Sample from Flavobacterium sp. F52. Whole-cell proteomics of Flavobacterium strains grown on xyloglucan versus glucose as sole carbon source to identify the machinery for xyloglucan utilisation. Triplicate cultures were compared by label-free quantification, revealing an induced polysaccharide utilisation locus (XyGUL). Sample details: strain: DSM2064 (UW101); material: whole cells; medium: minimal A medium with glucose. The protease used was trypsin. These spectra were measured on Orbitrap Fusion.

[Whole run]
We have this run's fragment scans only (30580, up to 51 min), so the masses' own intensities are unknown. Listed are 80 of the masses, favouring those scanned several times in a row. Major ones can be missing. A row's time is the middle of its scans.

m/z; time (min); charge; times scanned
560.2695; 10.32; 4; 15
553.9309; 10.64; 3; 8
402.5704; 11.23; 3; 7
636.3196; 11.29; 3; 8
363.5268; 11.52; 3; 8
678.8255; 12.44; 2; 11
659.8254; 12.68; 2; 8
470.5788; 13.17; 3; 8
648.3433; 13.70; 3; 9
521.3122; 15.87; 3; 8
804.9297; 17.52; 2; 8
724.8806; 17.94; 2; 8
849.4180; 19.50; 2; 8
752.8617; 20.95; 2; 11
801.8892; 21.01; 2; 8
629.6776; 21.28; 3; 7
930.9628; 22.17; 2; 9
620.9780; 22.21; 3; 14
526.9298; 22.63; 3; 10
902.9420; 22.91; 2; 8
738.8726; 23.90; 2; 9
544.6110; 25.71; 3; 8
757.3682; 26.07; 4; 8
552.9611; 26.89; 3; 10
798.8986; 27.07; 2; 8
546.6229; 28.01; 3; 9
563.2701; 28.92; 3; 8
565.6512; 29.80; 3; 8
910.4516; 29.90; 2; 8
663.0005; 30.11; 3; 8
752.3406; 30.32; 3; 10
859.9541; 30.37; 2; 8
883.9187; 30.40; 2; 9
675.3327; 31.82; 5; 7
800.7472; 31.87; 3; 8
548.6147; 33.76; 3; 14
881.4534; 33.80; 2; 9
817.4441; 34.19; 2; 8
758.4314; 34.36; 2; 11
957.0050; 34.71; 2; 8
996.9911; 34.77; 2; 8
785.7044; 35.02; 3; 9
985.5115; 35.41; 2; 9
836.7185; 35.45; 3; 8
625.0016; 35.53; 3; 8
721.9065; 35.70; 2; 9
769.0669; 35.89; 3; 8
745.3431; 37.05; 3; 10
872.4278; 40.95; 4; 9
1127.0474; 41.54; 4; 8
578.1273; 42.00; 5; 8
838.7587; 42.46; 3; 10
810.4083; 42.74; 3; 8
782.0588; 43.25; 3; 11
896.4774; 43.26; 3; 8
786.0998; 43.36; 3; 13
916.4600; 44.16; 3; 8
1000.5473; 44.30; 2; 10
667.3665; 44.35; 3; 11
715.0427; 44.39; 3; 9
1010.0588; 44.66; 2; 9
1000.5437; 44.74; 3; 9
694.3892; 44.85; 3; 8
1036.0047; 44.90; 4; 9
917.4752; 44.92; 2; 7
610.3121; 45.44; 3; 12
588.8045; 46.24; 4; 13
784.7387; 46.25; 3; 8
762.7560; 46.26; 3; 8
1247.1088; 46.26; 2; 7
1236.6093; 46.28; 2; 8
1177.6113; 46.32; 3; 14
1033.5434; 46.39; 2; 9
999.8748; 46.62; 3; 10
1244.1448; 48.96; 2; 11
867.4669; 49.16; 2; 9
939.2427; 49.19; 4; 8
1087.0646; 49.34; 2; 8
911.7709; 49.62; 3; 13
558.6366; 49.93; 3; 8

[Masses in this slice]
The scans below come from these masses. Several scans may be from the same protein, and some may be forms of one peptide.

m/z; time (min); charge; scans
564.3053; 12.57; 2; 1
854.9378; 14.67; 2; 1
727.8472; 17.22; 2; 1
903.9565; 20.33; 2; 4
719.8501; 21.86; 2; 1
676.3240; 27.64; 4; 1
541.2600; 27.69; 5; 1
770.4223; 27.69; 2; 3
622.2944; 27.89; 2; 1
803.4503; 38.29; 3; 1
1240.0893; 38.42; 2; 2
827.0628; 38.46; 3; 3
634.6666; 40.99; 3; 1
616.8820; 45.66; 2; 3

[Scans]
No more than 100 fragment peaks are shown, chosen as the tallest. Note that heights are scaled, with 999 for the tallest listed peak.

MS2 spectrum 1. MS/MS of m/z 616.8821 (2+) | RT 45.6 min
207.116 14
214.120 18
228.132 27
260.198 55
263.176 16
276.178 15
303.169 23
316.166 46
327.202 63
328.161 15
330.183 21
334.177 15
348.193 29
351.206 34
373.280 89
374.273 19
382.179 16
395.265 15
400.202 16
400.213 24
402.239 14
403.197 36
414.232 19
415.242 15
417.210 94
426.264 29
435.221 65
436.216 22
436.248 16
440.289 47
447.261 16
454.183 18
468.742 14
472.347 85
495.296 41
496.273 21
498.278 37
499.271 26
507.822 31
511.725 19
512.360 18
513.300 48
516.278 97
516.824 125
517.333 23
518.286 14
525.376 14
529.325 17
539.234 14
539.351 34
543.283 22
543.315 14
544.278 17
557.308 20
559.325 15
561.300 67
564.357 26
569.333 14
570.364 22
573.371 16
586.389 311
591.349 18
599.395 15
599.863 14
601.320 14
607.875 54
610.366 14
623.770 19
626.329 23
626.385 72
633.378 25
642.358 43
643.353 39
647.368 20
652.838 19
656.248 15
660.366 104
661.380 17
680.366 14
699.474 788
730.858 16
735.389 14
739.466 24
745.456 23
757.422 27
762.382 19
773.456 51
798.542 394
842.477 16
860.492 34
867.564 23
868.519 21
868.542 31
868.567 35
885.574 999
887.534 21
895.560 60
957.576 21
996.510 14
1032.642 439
Assignments:
| m/z | ion |
|---|---|
| 260.198 | y2 +IK |
| 373.280 | y3 +L |
| 472.347 | y4 +V |
| 586.389 | y5 +N |
| 699.474 | y6 +I |
| 798.542 | y7 +V |
| 885.574 | y8 +S |
| 1032.642 | y9 +F |
| 516.824 | y9++ |
| 573.371 | y10++ +L |
| 348.193 | b3 +SLF |
| 435.221 | b4 +S |
| 647.368 | b6 +VI |
| 860.492 | b8 +NV |
| 867.564 | y8-H2O |
| 868.542 | y8-NH3 |
| 507.822 | y9-H2O++ |
| 564.357 | y10-H2O++ |
| 330.183 | b3-H2O |
| 417.210 | b4-H2O |
| 516.278 | b5-H2O |
| 842.477 | b8-H2O |
| 607.875 | precursor-H2O++ |
| 214.120 | internal-NV |
| 228.132 | internal-IN |
| 316.166 | internal-FSV-H2O |
| 327.202 | internal-VIN |
| 334.177 | internal-FSV |
| 414.232 | internal-SVIN |
| 447.261 | internal-LFSV |
Plausible peptides:
  SLFSVINVLIK (confidence 99%)

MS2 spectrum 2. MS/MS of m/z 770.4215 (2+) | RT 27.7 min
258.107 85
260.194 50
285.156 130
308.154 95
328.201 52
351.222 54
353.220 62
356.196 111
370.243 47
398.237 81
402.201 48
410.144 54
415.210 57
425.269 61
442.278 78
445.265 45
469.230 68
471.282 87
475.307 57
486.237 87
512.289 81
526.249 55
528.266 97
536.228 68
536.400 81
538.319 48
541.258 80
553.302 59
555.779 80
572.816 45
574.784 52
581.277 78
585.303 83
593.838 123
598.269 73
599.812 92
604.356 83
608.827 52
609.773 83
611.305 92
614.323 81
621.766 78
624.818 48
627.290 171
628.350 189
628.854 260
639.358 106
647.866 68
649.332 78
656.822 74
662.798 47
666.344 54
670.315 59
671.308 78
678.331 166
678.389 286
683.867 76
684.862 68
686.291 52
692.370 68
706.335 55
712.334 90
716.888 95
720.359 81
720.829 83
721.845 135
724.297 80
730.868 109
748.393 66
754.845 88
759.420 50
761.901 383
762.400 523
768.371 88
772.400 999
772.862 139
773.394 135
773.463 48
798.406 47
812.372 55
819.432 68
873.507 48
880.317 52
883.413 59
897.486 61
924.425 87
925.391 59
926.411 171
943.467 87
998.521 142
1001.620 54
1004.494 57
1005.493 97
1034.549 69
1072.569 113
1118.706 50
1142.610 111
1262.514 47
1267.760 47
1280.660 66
Assignments:
| m/z | ion |
|---|---|
| 260.194 | y2 +LK |
| 943.467 | y7 |
| 1142.610 | y9 +AK |
| 628.350 | y10++ +I |
| 285.156 | b3 +GQV |
| 398.237 | b4 +I |
| 1004.494 | b9 |
| 1280.660 | b11 +LY |
| 370.243 | a4 |
| 761.901 | precursor-NH3++ |
| 628.854 | y10++ 13C |
| 762.400 | precursor-NH3++ 13C |
Plausible peptides:
  GQVIAKDEYLYLK (confidence 90%)

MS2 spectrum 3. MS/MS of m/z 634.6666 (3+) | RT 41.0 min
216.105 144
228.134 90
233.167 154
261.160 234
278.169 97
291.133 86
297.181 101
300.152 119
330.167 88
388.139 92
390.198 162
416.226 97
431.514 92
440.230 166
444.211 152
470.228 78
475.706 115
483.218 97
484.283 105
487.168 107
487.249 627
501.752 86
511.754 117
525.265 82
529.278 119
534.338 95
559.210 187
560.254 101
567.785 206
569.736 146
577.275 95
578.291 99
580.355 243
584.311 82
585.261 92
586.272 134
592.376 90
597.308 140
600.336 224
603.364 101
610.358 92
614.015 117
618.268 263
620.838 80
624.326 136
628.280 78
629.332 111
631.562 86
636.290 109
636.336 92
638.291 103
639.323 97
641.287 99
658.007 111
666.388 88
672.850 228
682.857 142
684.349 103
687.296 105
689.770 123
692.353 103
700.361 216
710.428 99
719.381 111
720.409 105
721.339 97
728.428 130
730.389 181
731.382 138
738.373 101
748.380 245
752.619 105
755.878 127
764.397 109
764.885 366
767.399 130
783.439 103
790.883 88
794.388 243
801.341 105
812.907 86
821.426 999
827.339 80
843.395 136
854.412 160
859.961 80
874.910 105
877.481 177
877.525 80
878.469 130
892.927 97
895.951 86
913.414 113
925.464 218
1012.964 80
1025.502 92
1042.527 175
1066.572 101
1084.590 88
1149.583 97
Assignments:
| m/z | ion |
|---|---|
| 390.198 | y3 +NEK |
| 487.249 | y4 +P |
| 600.336 | y5 +I |
| 728.428 | y6 +K |
| 1084.590 | y9 +ENL |
| 700.361 | y11++ +EW |
| 764.885 | y12++ +E |
| 821.426 | y13++ +L |
| 261.160 | b2 +FI |
| 470.228 | y4-NH3 |
| 710.428 | y6-H2O |
| 1066.572 | y9-H2O |
| 755.878 | y12-H2O++ |
| 812.907 | y13-NH3++ |
| 233.167 | a2 |
| 559.210 | internal-EWEN |
Plausible peptides:
  FILEEWENLKIPNEK (confidence 99%)

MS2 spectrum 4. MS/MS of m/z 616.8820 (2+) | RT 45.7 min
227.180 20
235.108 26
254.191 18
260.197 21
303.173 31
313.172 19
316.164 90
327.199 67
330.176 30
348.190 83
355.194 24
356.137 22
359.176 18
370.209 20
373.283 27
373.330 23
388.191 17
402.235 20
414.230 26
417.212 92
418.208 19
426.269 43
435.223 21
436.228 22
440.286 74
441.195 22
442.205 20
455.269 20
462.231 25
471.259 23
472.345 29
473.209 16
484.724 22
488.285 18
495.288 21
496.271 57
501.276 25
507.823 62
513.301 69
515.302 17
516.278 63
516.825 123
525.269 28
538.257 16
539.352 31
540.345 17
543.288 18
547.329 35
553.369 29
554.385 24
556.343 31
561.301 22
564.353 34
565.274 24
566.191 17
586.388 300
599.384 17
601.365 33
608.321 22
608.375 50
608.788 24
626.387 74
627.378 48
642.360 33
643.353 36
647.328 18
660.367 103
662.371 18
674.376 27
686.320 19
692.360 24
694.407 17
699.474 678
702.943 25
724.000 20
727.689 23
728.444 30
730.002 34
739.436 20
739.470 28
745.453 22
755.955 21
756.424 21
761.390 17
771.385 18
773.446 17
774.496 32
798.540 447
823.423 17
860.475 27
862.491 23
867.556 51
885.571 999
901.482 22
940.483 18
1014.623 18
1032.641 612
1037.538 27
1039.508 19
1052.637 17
The same precursor as scan 1 and at about the same time. The peaks in common include scan 1's y3, y4, y5, y6, y7, y8, y9 and y9++.
Assignments:
| m/z | ion |
|---|---|
| 260.197 | y2 +IK |
| 373.283 | y3 +L |
| 472.345 | y4 +V |
| 586.388 | y5 +N |
| 699.474 | y6 +I |
| 798.540 | y7 +V |
| 885.571 | y8 +S |
| 1032.641 | y9 +F |
| 516.825 | y9++ |
| 348.190 | b3 +SLF |
| 435.223 | b4 +S |
| 860.475 | b8 |
| 867.556 | y8-H2O |
| 1014.623 | y9-H2O |
| 507.823 | y9-H2O++ |
| 564.353 | y10-H2O++ |
| 330.176 | b3-H2O |
| 417.212 | b4-H2O |
| 516.278 | b5-H2O |
| 608.375 | precursor-NH3++ |
| 235.108 | internal-FS |
| 327.199 | internal-VIN |
| 414.230 | internal-SVIN |
| 426.269 | internal-VINV |
| 440.286 | internal-INVL |
Plausible peptides:
  SLFSVINVLIK (confidence 99%)

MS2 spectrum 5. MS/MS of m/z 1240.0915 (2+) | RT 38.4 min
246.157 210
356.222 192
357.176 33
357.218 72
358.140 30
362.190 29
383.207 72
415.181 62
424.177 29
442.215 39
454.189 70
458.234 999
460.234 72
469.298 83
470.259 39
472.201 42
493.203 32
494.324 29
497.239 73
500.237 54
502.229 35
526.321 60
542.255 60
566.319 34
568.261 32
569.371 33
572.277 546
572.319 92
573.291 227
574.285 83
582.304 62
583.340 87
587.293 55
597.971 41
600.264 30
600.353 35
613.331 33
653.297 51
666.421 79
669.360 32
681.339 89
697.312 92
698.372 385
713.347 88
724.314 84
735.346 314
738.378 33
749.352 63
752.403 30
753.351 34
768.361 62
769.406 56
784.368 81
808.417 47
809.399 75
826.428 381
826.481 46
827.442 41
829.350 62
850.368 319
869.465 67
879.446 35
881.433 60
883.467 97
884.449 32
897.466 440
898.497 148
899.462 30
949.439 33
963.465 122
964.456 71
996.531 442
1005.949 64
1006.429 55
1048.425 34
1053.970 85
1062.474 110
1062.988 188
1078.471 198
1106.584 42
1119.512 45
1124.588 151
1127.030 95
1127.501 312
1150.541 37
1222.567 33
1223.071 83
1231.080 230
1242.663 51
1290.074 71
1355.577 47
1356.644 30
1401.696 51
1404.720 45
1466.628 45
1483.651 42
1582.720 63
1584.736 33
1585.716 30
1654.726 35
Assignments:
| m/z | ion |
|---|---|
| 246.157 | y2 +AR |
| 458.234 | y4 +PD |
| 572.277 | y5 +N |
| 735.346 | y6 +Y |
| 850.368 | y7 +D |
| 963.465 | y8 +L |
| 1078.471 | y9 +D |
| 1355.577 | y11 +NY |
| 1483.651 | y12 +Q |
| 1582.720 | y13 +V |
| 1005.949 | y18++ |
| 1062.474 | y19++ +I |
| 356.222 | b3 +LLE |
| 469.298 | b4 +I |
| 583.340 | b5 +N |
| 698.372 | b6 +D |
| 826.428 | b8 +GA |
| 897.466 | b9 +A |
| 996.531 | b10 +V |
| 1124.588 | b11 +Q |
| 1401.696 | b13 +NY |
| 1466.628 | y12-NH3 |
| 1053.970 | y19-NH3++ |
| 566.319 | b5-NH3 |
| 681.339 | b6-NH3 |
| 738.378 | b7-NH3 |
| 808.417 | b8-H2O |
| 809.399 | b8-NH3 |
| 879.446 | b9-H2O |
| 1106.584 | b11-H2O |
| 869.465 | a9 |
| 1231.080 | precursor-H2O++ |
| 357.176 | internal-EIN |
| 470.259 | internal-LEIN |
| 472.201 | internal-EIND |
Plausible peptides:
  LLEINDGAAVQNYDLDYNPDAR (confidence 99%)

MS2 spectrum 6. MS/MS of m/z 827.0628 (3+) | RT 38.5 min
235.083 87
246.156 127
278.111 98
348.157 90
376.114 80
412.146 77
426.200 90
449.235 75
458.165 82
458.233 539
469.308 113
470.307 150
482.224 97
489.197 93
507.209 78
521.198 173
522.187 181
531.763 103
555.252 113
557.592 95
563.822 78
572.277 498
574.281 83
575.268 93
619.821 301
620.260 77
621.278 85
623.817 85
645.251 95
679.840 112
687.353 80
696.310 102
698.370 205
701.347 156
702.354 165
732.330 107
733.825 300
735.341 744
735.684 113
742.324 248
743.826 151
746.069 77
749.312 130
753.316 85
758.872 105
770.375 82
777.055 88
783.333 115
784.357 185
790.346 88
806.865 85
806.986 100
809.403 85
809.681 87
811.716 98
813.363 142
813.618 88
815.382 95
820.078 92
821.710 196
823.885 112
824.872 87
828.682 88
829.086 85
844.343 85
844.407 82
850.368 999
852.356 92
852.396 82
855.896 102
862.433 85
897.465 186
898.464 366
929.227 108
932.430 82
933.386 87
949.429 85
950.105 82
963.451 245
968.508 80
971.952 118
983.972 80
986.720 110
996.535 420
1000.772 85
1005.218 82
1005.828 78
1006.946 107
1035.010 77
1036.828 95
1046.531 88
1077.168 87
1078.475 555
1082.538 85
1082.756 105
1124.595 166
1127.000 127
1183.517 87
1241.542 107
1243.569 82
Same neutral mass as scan 5, at another charge and at about the same time. Recurring here: scan 5's b11, y2, y4, y5, y6, y7, y8 and y9.
Assignments:
| m/z | ion |
|---|---|
| 246.156 | y2 +AR |
| 458.233 | y4 +PD |
| 572.277 | y5 +N |
| 735.341 | y6 +Y |
| 850.368 | y7 +D |
| 963.451 | y8 +L |
| 482.224 | y8++ |
| 1078.475 | y9 +D |
| 1241.542 | y10 +Y |
| 621.278 | y10++ |
| 742.324 | y12++ +QN |
| 1127.000 | y20++ |
| 698.370 | b6 |
| 897.465 | b9 +GAA |
| 996.535 | b10 +V |
| 1124.595 | b11 +Q |
| 555.252 | y5-NH3 |
| 809.403 | b8-NH3 |
| 278.111 | internal-NY |
| 507.209 | internal-YDLD |
| 521.198 | internal-QNYD |
Plausible peptides:
  LLEINDGAAVQNYDLDYNPDAR (confidence 99%)

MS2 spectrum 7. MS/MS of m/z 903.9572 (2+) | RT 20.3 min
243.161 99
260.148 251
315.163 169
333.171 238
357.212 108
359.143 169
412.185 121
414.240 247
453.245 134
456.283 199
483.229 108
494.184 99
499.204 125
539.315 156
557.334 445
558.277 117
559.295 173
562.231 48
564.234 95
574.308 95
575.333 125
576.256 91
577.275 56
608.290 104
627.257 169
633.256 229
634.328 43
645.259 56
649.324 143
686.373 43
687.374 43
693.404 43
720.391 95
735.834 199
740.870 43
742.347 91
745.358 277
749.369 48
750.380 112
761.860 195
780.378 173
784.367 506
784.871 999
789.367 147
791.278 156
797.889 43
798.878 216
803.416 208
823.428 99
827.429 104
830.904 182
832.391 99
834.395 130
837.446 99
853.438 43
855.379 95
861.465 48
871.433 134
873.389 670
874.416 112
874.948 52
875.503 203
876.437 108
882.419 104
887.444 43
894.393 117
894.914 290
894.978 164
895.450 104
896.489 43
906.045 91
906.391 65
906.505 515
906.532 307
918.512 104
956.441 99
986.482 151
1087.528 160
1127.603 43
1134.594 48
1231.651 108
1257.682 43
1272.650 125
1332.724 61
Assignments:
| m/z | ion |
|---|---|
| 333.171 | y3 +GEK |
| 576.256 | y5 +QD |
| 873.389 | y8 +EPA |
| 986.482 | y9 +I |
| 1087.528 | y10 +T |
| 797.889 | y14++ |
| 456.283 | b4 |
| 557.334 | b5 +T |
| 720.391 | b6 +Y |
| 1231.651 | b11 |
| 830.904 | b15++ |
| 315.163 | y3-H2O |
| 855.379 | y8-H2O |
| 789.367 | y14-NH3++ |
| 539.315 | b5-H2O |
| 803.416 | b7-H2O |
| 895.450 | precursor-NH3++ |
| 357.212 | internal-LDK |
| 412.185 | internal-PAQD |
Plausible peptides:
  VLDKTYTIEPAQDGEK (confidence 98%)

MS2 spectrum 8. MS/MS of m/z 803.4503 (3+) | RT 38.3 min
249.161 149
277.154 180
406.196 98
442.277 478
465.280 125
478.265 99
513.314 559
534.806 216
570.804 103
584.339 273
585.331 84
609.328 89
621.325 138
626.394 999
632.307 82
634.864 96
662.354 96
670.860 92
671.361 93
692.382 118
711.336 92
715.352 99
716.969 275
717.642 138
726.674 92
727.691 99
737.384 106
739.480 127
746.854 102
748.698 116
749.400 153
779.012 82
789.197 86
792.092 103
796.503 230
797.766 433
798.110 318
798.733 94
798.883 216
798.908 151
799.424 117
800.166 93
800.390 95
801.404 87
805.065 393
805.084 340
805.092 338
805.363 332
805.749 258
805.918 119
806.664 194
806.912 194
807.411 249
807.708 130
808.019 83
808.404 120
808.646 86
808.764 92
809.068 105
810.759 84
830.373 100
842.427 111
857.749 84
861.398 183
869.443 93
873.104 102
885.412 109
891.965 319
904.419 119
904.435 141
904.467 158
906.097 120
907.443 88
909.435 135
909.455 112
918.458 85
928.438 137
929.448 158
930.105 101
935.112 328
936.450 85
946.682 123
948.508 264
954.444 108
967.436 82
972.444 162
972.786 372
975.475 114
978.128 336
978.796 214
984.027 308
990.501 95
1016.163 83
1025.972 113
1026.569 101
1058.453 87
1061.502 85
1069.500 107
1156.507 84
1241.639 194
Assignments:
| m/z | ion |
|---|---|
| 442.277 | y4 |
| 513.314 | y5 +A |
| 626.394 | y6 +L |
| 739.480 | y7 +I |
| 796.503 | y8 +G |
| 570.804 | y11++ +NDD |
| 1241.639 | y12 +T |
| 621.325 | y12++ |
| 670.860 | y13++ +V |
| 632.307 | b5 |
| 478.265 | b8++ +PLI |
| 534.806 | b9++ +L |
| 584.339 | b10++ +V |
| 634.864 | b11++ +T |
| 749.400 | b13++ +ND |
| 806.912 | b14++ +D |
| 891.965 | b16++ +GI |
| 948.508 | b17++ +L |
| 984.027 | b18++ +A |
| 662.354 | y13-NH3++ |
| 797.766 | precursor-NH3+++ |
| 671.361 | y13++ 13C |
| 807.411 | b14++ 13C |
Plausible peptides:
  MKDEKPLILVTNDDGILAPGIR (confidence 90%)

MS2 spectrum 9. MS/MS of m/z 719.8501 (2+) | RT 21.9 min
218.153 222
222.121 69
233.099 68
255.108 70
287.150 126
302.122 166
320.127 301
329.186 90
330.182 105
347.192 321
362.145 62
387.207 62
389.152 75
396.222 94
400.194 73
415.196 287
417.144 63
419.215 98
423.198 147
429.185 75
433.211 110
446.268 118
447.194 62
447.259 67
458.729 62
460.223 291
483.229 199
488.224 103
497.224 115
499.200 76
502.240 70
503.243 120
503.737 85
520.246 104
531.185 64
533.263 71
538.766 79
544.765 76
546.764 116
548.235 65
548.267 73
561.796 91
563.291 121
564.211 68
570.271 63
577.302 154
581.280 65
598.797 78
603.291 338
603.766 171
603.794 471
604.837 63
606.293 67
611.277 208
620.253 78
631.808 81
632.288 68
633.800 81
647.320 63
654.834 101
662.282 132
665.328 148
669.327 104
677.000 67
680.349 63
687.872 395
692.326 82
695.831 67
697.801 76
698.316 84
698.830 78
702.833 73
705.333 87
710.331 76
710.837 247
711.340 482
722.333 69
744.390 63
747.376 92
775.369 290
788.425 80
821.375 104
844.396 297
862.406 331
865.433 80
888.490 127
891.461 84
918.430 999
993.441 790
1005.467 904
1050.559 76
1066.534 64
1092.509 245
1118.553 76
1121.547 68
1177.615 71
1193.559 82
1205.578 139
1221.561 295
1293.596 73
Assignments:
| m/z | ion |
|---|---|
| 218.153 | y2 +AK |
| 347.192 | y3 +E |
| 446.268 | y4 +V |
| 577.302 | y5 +M |
| 891.461 | y8 +NLS |
| 662.282 | b5 |
| 775.369 | b6 +L |
| 862.406 | b7 +S |
| 993.441 | b8 +M |
| 497.224 | b8++ |
| 1092.509 | b9 +V |
| 546.764 | b9++ |
| 1221.561 | b10 +E |
| 611.277 | b10++ |
| 329.186 | y3-H2O |
| 502.240 | y9-NH3++ |
| 287.150 | b2-NH3 |
| 844.396 | b7-H2O |
| 423.198 | b7-NH3++ |
| 488.224 | b8-H2O++ |
| 747.376 | a6 |
| 1193.559 | a10 |
| 710.837 | precursor-H2O++ |
| 711.340 | precursor-NH3++ |
Plausible peptides:
  FRDENLSMVEAK (confidence 99%)
From: Putative lipoprotein (NU08_4372, A0A444VSM7, Flavobacterium anhuiense)

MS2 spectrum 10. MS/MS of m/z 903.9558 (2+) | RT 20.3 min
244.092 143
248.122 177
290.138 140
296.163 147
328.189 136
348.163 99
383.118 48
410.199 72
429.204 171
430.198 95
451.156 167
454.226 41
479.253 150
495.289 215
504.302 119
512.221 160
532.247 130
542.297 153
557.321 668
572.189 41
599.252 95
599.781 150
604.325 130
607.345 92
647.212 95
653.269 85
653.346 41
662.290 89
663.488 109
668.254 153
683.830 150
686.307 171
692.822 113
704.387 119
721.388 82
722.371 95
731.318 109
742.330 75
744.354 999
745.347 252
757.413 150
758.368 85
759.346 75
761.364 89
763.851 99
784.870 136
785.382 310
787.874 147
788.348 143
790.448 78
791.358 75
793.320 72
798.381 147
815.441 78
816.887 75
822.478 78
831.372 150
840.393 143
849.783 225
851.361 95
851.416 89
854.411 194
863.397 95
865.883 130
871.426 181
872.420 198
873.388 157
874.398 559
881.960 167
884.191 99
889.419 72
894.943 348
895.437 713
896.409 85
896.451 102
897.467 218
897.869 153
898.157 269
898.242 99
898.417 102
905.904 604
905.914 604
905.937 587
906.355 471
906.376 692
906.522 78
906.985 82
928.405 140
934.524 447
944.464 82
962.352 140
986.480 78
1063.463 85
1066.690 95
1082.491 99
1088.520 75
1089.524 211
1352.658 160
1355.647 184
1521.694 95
Same precursor as scan 7 and at about the same time. Recurring here: that scan's b5, y8 and y9.
Assignments:
| m/z | ion |
|---|---|
| 744.354 | y7 |
| 873.388 | y8 +E |
| 986.480 | y9 +I |
| 854.411 | y15++ |
| 328.189 | b3 +VLD |
| 557.321 | b5 +KT |
| 934.524 | b8 +YTI |
| 430.198 | y4-H2O |
| 894.943 | precursor-H2O++ |
| 895.437 | precursor-NH3++ |
| 479.253 | internal-TYTI |
Plausible peptides:
  VLDKTYTIEPAQDGEK (confidence 90%)

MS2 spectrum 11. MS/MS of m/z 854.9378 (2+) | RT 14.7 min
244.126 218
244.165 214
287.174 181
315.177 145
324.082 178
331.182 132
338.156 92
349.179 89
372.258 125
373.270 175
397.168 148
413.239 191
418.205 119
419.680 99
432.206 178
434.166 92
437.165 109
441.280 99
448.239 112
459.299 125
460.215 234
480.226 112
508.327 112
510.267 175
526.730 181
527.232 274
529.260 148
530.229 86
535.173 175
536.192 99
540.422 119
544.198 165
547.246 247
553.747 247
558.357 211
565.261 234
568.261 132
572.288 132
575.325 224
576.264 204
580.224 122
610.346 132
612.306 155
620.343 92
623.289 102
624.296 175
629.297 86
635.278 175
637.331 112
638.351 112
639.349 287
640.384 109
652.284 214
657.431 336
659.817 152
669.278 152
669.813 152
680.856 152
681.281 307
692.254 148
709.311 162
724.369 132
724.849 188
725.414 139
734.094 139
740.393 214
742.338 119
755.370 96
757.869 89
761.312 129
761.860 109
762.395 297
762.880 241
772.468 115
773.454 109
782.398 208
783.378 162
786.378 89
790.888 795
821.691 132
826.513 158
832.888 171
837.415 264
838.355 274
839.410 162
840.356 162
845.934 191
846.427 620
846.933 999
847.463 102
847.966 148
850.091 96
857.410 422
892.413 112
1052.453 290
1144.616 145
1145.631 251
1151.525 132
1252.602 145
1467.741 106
Assignments:
| m/z | ion |
|---|---|
| 244.165 | y2 +PK |
| 372.258 | y3 +K |
| 459.299 | y4 +S |
| 558.357 | y5 +V |
| 657.431 | y6 +V |
| 772.468 | y7 +D |
| 1144.616 | y11 |
| 637.331 | y12++ +E |
| 680.856 | y13++ +S |
| 762.395 | y14++ +Y |
| 790.888 | y15++ +G |
| 565.261 | b5 |
| 652.284 | b6 +S |
| 709.311 | b7 +G |
| 838.355 | b8 +E |
| 419.680 | b8++ |
| 1052.453 | b10 +VD |
| 526.730 | b10++ |
| 1151.525 | b11 +V |
| 576.264 | b11++ |
| 441.280 | y4-H2O |
| 331.182 | b3-H2O |
| 418.205 | b4-H2O |
| 547.246 | b5-H2O |
| 635.278 | b6-NH3 |
| 460.215 | b9-H2O++ |
| 724.369 | b14-H2O++ |
| 724.849 | b14-NH3++ |
| 624.296 | a6 |
| 845.934 | precursor-H2O++ |
| 846.427 | precursor-NH3++ |
| 413.239 | internal-VDVV |
| 437.165 | internal-GYSE |
| 846.933 | precursor-NH3++ 13C |
Plausible peptides:
  KGYSESGEVDVVSKPK (confidence 99%)

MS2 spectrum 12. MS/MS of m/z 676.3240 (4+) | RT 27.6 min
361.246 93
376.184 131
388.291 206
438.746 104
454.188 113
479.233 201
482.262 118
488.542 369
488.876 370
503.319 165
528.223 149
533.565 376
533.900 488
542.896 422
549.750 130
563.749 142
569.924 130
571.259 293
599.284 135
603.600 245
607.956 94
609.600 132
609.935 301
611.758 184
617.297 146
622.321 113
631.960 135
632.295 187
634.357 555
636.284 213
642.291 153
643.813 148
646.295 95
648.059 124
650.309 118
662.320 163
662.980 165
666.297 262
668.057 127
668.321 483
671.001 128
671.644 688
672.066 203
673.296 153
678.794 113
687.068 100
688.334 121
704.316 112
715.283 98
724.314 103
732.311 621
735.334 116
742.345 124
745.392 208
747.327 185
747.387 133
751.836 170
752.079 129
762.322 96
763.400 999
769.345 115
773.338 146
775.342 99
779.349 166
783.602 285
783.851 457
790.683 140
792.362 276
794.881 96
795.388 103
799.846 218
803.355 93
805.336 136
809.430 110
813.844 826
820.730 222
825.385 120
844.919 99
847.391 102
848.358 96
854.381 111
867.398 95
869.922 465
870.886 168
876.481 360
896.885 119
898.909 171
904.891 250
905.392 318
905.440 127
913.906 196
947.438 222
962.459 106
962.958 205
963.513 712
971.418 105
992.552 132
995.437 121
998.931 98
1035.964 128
Assignments:
| m/z | ion |
|---|---|
| 388.291 | y3 +KLK |
| 503.319 | y4 +D |
| 634.357 | y5 +M |
| 763.400 | y6 +E |
| 876.481 | y7 +L |
| 438.746 | y7++ |
| 963.513 | y8 +S |
| 482.262 | y8++ |
| 905.440 | y15++ |
| 962.459 | y17++ +GG |
| 820.730 | y21+++ |
| 479.233 | b4 |
| 642.291 | b5 +Y |
| 779.349 | b6 +H |
| 646.295 | b11++ |
| 732.311 | b13++ +GD |
| 488.542 | b13+++ |
| 813.844 | b14++ +Y |
| 542.896 | b14+++ |
| 913.906 | b16++ +IS |
| 609.600 | b16+++ |
| 745.392 | y6-H2O |
| 762.322 | b6-NH3 |
| 805.336 | b14-NH3++ |
| 904.891 | b16-H2O++ |
| 905.392 | b16-NH3++ |
| 672.066 | precursor-NH3++++ |
| 488.876 | b13+++ 13C |
| 962.958 | y17++ 13C |
Plausible peptides:
  NQHVYHGGNFHGDYISLEMDKLK (confidence 99%)

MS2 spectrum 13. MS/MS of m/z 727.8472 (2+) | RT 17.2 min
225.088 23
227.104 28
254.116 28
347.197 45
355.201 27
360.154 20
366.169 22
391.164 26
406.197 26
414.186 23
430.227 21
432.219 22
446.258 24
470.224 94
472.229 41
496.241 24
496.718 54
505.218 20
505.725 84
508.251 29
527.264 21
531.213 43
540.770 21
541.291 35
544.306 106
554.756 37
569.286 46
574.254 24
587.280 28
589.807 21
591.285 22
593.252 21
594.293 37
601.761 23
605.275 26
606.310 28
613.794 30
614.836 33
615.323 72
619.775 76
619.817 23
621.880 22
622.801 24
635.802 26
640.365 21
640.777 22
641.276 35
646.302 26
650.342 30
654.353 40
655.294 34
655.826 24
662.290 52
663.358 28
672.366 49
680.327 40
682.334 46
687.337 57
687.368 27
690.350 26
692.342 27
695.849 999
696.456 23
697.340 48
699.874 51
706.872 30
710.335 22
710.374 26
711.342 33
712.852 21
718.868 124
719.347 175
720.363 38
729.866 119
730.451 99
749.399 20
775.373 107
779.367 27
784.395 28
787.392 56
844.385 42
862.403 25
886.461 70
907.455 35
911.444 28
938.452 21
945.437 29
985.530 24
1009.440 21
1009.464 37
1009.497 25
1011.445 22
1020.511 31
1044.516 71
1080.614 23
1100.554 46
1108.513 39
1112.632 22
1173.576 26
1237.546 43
Compared with scan 9, this peptide measures about 15.99 Da heavier. Shared peaks include scan 9's b5, b6, b7, y3 and y4. Shifted by that mass, divided by the ion's charge: scan 9's b8 to 1009.440, b8++ to 505.218, b9 to 1108.513, b9++ to 554.756, b10 to 1237.546.
Assignments:
| m/z | ion |
|---|---|
| 347.197 | y3 +EAK |
| 446.258 | y4 +V |
| 680.327 | y6 +SM(+15.99) |
| 907.455 | y8 +NL |
| 662.290 | b5 |
| 775.373 | b6 +L |
| 862.403 | b7 +S |
| 1009.440 | b8 +M(+15.99) |
| 505.218 | b8++ |
| 1108.513 | b9 +V |
| 554.756 | b9++ |
| 1237.546 | b10 +E |
| 531.213 | b4-NH3 |
| 844.385 | b7-H2O |
| 945.437 | b8-CH4SO |
| 496.718 | b8-NH3++ |
| 1044.516 | b9-CH4SO |
| 695.849 | precursor-CH4SO++ |
| 719.347 | precursor-NH3++ |
Plausible peptides:
  FRDENLSM(+15.99)VEAK (confidence 99%)
From: Putative lipoprotein (NU08_4372, A0A444VSM7, Flavobacterium anhuiense)

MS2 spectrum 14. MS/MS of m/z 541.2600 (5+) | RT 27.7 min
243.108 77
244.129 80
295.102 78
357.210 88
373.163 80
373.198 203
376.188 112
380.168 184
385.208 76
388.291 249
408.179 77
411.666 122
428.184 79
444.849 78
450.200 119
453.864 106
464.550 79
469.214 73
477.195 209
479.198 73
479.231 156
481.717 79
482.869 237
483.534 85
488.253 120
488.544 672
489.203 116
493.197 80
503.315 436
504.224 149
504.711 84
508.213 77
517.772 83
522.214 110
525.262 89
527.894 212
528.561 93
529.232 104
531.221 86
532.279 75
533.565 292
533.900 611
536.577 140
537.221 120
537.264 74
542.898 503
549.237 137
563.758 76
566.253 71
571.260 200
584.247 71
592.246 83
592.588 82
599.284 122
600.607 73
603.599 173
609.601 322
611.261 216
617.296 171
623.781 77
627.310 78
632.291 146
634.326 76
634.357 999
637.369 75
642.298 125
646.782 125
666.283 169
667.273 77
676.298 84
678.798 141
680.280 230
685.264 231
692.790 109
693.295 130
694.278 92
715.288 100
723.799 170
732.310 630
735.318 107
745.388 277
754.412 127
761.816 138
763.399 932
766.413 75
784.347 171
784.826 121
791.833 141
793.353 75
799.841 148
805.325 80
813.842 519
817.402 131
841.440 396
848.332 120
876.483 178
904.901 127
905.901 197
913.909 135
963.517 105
The same neutral mass as scan 12, in a different charge state and at about the same time. Shared peaks include scan 12's b16++, b16+++, y3, y4, y5, y6, y7 and y8.
Assignments:
| m/z | ion |
|---|---|
| 388.291 | y3 +KLK |
| 503.315 | y4 +D |
| 634.357 | y5 +M |
| 763.399 | y6 +E |
| 876.483 | y7 +L |
| 963.517 | y8 +S |
| 243.108 | b2 +NQ |
| 380.168 | b3 +H |
| 479.231 | b4 +V |
| 642.298 | b5 +Y |
| 504.224 | b9++ |
| 450.200 | b12+++ +FHG |
| 732.310 | b13++ +D |
| 488.544 | b13+++ |
| 813.842 | b14++ +Y |
| 542.898 | b14+++ |
| 913.909 | b16++ +IS |
| 609.601 | b16+++ |
| 745.388 | y6-H2O |
| 373.198 | y6-H2O++ |
| 666.283 | b12-NH3++ |
| 723.799 | b13-NH3++ |
| 805.325 | b14-NH3++ |
| 904.901 | b16-H2O++ |
| 244.129 | internal-DK |
| 357.210 | internal-DKL |
| 488.253 | internal-MDKL |
| 489.203 | internal-LEMD |
Plausible peptides:
  NQHVYHGGNFHGDYISLEMDKLK (confidence 99%)

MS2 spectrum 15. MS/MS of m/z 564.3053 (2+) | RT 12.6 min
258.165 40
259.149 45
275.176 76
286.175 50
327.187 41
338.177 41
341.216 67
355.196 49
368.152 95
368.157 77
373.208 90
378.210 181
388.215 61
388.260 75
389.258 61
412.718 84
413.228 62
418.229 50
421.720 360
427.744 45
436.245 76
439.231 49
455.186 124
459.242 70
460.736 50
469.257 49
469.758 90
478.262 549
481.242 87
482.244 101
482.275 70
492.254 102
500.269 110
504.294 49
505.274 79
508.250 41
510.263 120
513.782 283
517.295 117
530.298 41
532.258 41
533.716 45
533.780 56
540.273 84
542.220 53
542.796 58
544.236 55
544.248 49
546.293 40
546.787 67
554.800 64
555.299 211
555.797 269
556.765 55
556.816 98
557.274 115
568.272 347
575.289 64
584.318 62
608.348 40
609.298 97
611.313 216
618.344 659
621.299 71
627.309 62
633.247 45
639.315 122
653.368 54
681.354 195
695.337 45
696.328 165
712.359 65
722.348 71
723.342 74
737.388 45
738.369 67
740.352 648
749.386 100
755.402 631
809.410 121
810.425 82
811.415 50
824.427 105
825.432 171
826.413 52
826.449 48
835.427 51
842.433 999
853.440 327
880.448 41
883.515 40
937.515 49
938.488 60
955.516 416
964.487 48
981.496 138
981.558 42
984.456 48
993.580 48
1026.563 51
Assignments:
| m/z | ion |
|---|---|
| 388.260 | y3 +IQK |
| 517.295 | y4 +E |
| 618.344 | y5 +T |
| 755.402 | y6 +H |
| 378.210 | y6++ |
| 842.433 | y7 +S |
| 421.720 | y7++ |
| 955.516 | y8 +L |
| 478.262 | y8++ |
| 1026.563 | y9 +A |
| 513.782 | y9++ |
| 286.175 | b3 +TAL |
| 373.208 | b4 +S |
| 510.263 | b5 +H |
| 611.313 | b6 +T |
| 740.352 | b7 +E |
| 853.440 | b8 +I |
| 981.496 | b9 +Q |
| 500.269 | y4-NH3 |
| 737.388 | y6-H2O |
| 738.369 | y6-NH3 |
| 824.427 | y7-H2O |
| 412.718 | y7-H2O++ |
| 937.515 | y8-H2O |
| 938.488 | y8-NH3 |
| 469.257 | y8-H2O++ |
| 505.274 | y9-NH3++ |
| 355.196 | b4-H2O |
| 492.254 | b5-H2O |
| 722.348 | b7-H2O |
| 835.427 | b8-H2O |
| 482.244 | b9-H2O++ |
| 712.359 | a7 |
| 555.299 | precursor-H2O++ |
| 555.797 | precursor-NH3++ |
| 368.157 | internal-HTE |
| 439.231 | internal-LSHT |
| 455.186 | internal-SHTE |
| 481.242 | internal-HTEI |
Plausible peptides:
  TALSHTEIQK (confidence 99%)

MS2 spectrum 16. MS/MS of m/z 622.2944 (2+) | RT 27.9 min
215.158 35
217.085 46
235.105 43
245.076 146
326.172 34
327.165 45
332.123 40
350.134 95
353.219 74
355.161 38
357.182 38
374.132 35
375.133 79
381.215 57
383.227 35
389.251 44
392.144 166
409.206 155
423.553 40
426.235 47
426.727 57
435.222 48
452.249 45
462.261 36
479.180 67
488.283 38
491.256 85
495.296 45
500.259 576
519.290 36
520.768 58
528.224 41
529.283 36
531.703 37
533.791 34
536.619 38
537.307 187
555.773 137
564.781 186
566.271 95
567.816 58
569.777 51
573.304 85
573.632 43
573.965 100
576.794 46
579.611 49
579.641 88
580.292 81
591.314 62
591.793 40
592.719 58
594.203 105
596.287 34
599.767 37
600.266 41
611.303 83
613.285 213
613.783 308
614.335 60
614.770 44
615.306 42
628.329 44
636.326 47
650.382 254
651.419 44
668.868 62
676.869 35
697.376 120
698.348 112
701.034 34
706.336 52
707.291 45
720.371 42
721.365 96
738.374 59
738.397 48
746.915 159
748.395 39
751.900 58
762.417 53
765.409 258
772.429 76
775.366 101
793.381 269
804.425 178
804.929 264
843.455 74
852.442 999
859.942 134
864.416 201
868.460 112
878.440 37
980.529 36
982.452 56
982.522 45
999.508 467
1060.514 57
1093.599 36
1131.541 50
Assignments:
| m/z | ion |
|---|---|
| 409.206 | y3 +FDK |
| 537.307 | y4 +K |
| 650.382 | y5 +L |
| 765.409 | y6 +D |
| 852.442 | y7 +S |
| 426.727 | y7++ |
| 999.508 | y8 +F |
| 500.259 | y8++ |
| 564.781 | y9++ +E |
| 245.076 | b2 +DE |
| 392.144 | b3 +F |
| 479.180 | b4 +S |
| 594.203 | b5 +D |
| 707.291 | b6 +L |
| 982.452 | b8 +KF |
| 519.290 | y4-H2O |
| 748.395 | y6-NH3 |
| 491.256 | y8-H2O++ |
| 555.773 | y9-H2O++ |
| 374.132 | b3-H2O |
| 217.085 | a2 |
| 613.285 | precursor-H2O++ |
| 613.783 | precursor-NH3++ |
| 235.105 | internal-FS |
| 332.123 | internal-FSD-H2O |
| 350.134 | internal-FSD |
| 389.251 | internal-LKF |
Plausible peptides:
  DEFSDLKFDK (confidence 99%)
From: peptidylprolyl isomerase (ppiB_1, A0AAC9GGM7, Flavobacterium anhuiense)

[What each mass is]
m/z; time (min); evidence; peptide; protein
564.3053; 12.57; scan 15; TALSHTEIQK; -
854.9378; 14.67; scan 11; KGYSESGEVDVVSKPK; -
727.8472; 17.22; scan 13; FRDENLSM(+15.99)VEAK; Putative lipoprotein (A0A444VSM7)
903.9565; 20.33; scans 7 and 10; VLDKTYTIEPAQDGEK; -
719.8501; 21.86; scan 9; FRDENLSMVEAK; Putative lipoprotein (A0A444VSM7)
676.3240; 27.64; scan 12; NQHVYHGGNFHGDYISLEMDKLK; -
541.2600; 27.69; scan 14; NQHVYHGGNFHGDYISLEMDKLK; -
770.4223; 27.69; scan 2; GQVIAKDEYLYLK; -
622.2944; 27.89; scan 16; DEFSDLKFDK; peptidylprolyl isomerase (A0AAC9GGM7)
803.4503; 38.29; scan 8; MKDEKPLILVTNDDGILAPGIR; -
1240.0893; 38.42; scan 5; LLEINDGAAVQNYDLDYNPDAR; -
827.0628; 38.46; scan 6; LLEINDGAAVQNYDLDYNPDAR; -
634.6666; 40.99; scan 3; FILEEWENLKIPNEK; -
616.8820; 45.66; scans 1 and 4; SLFSVINVLIK; -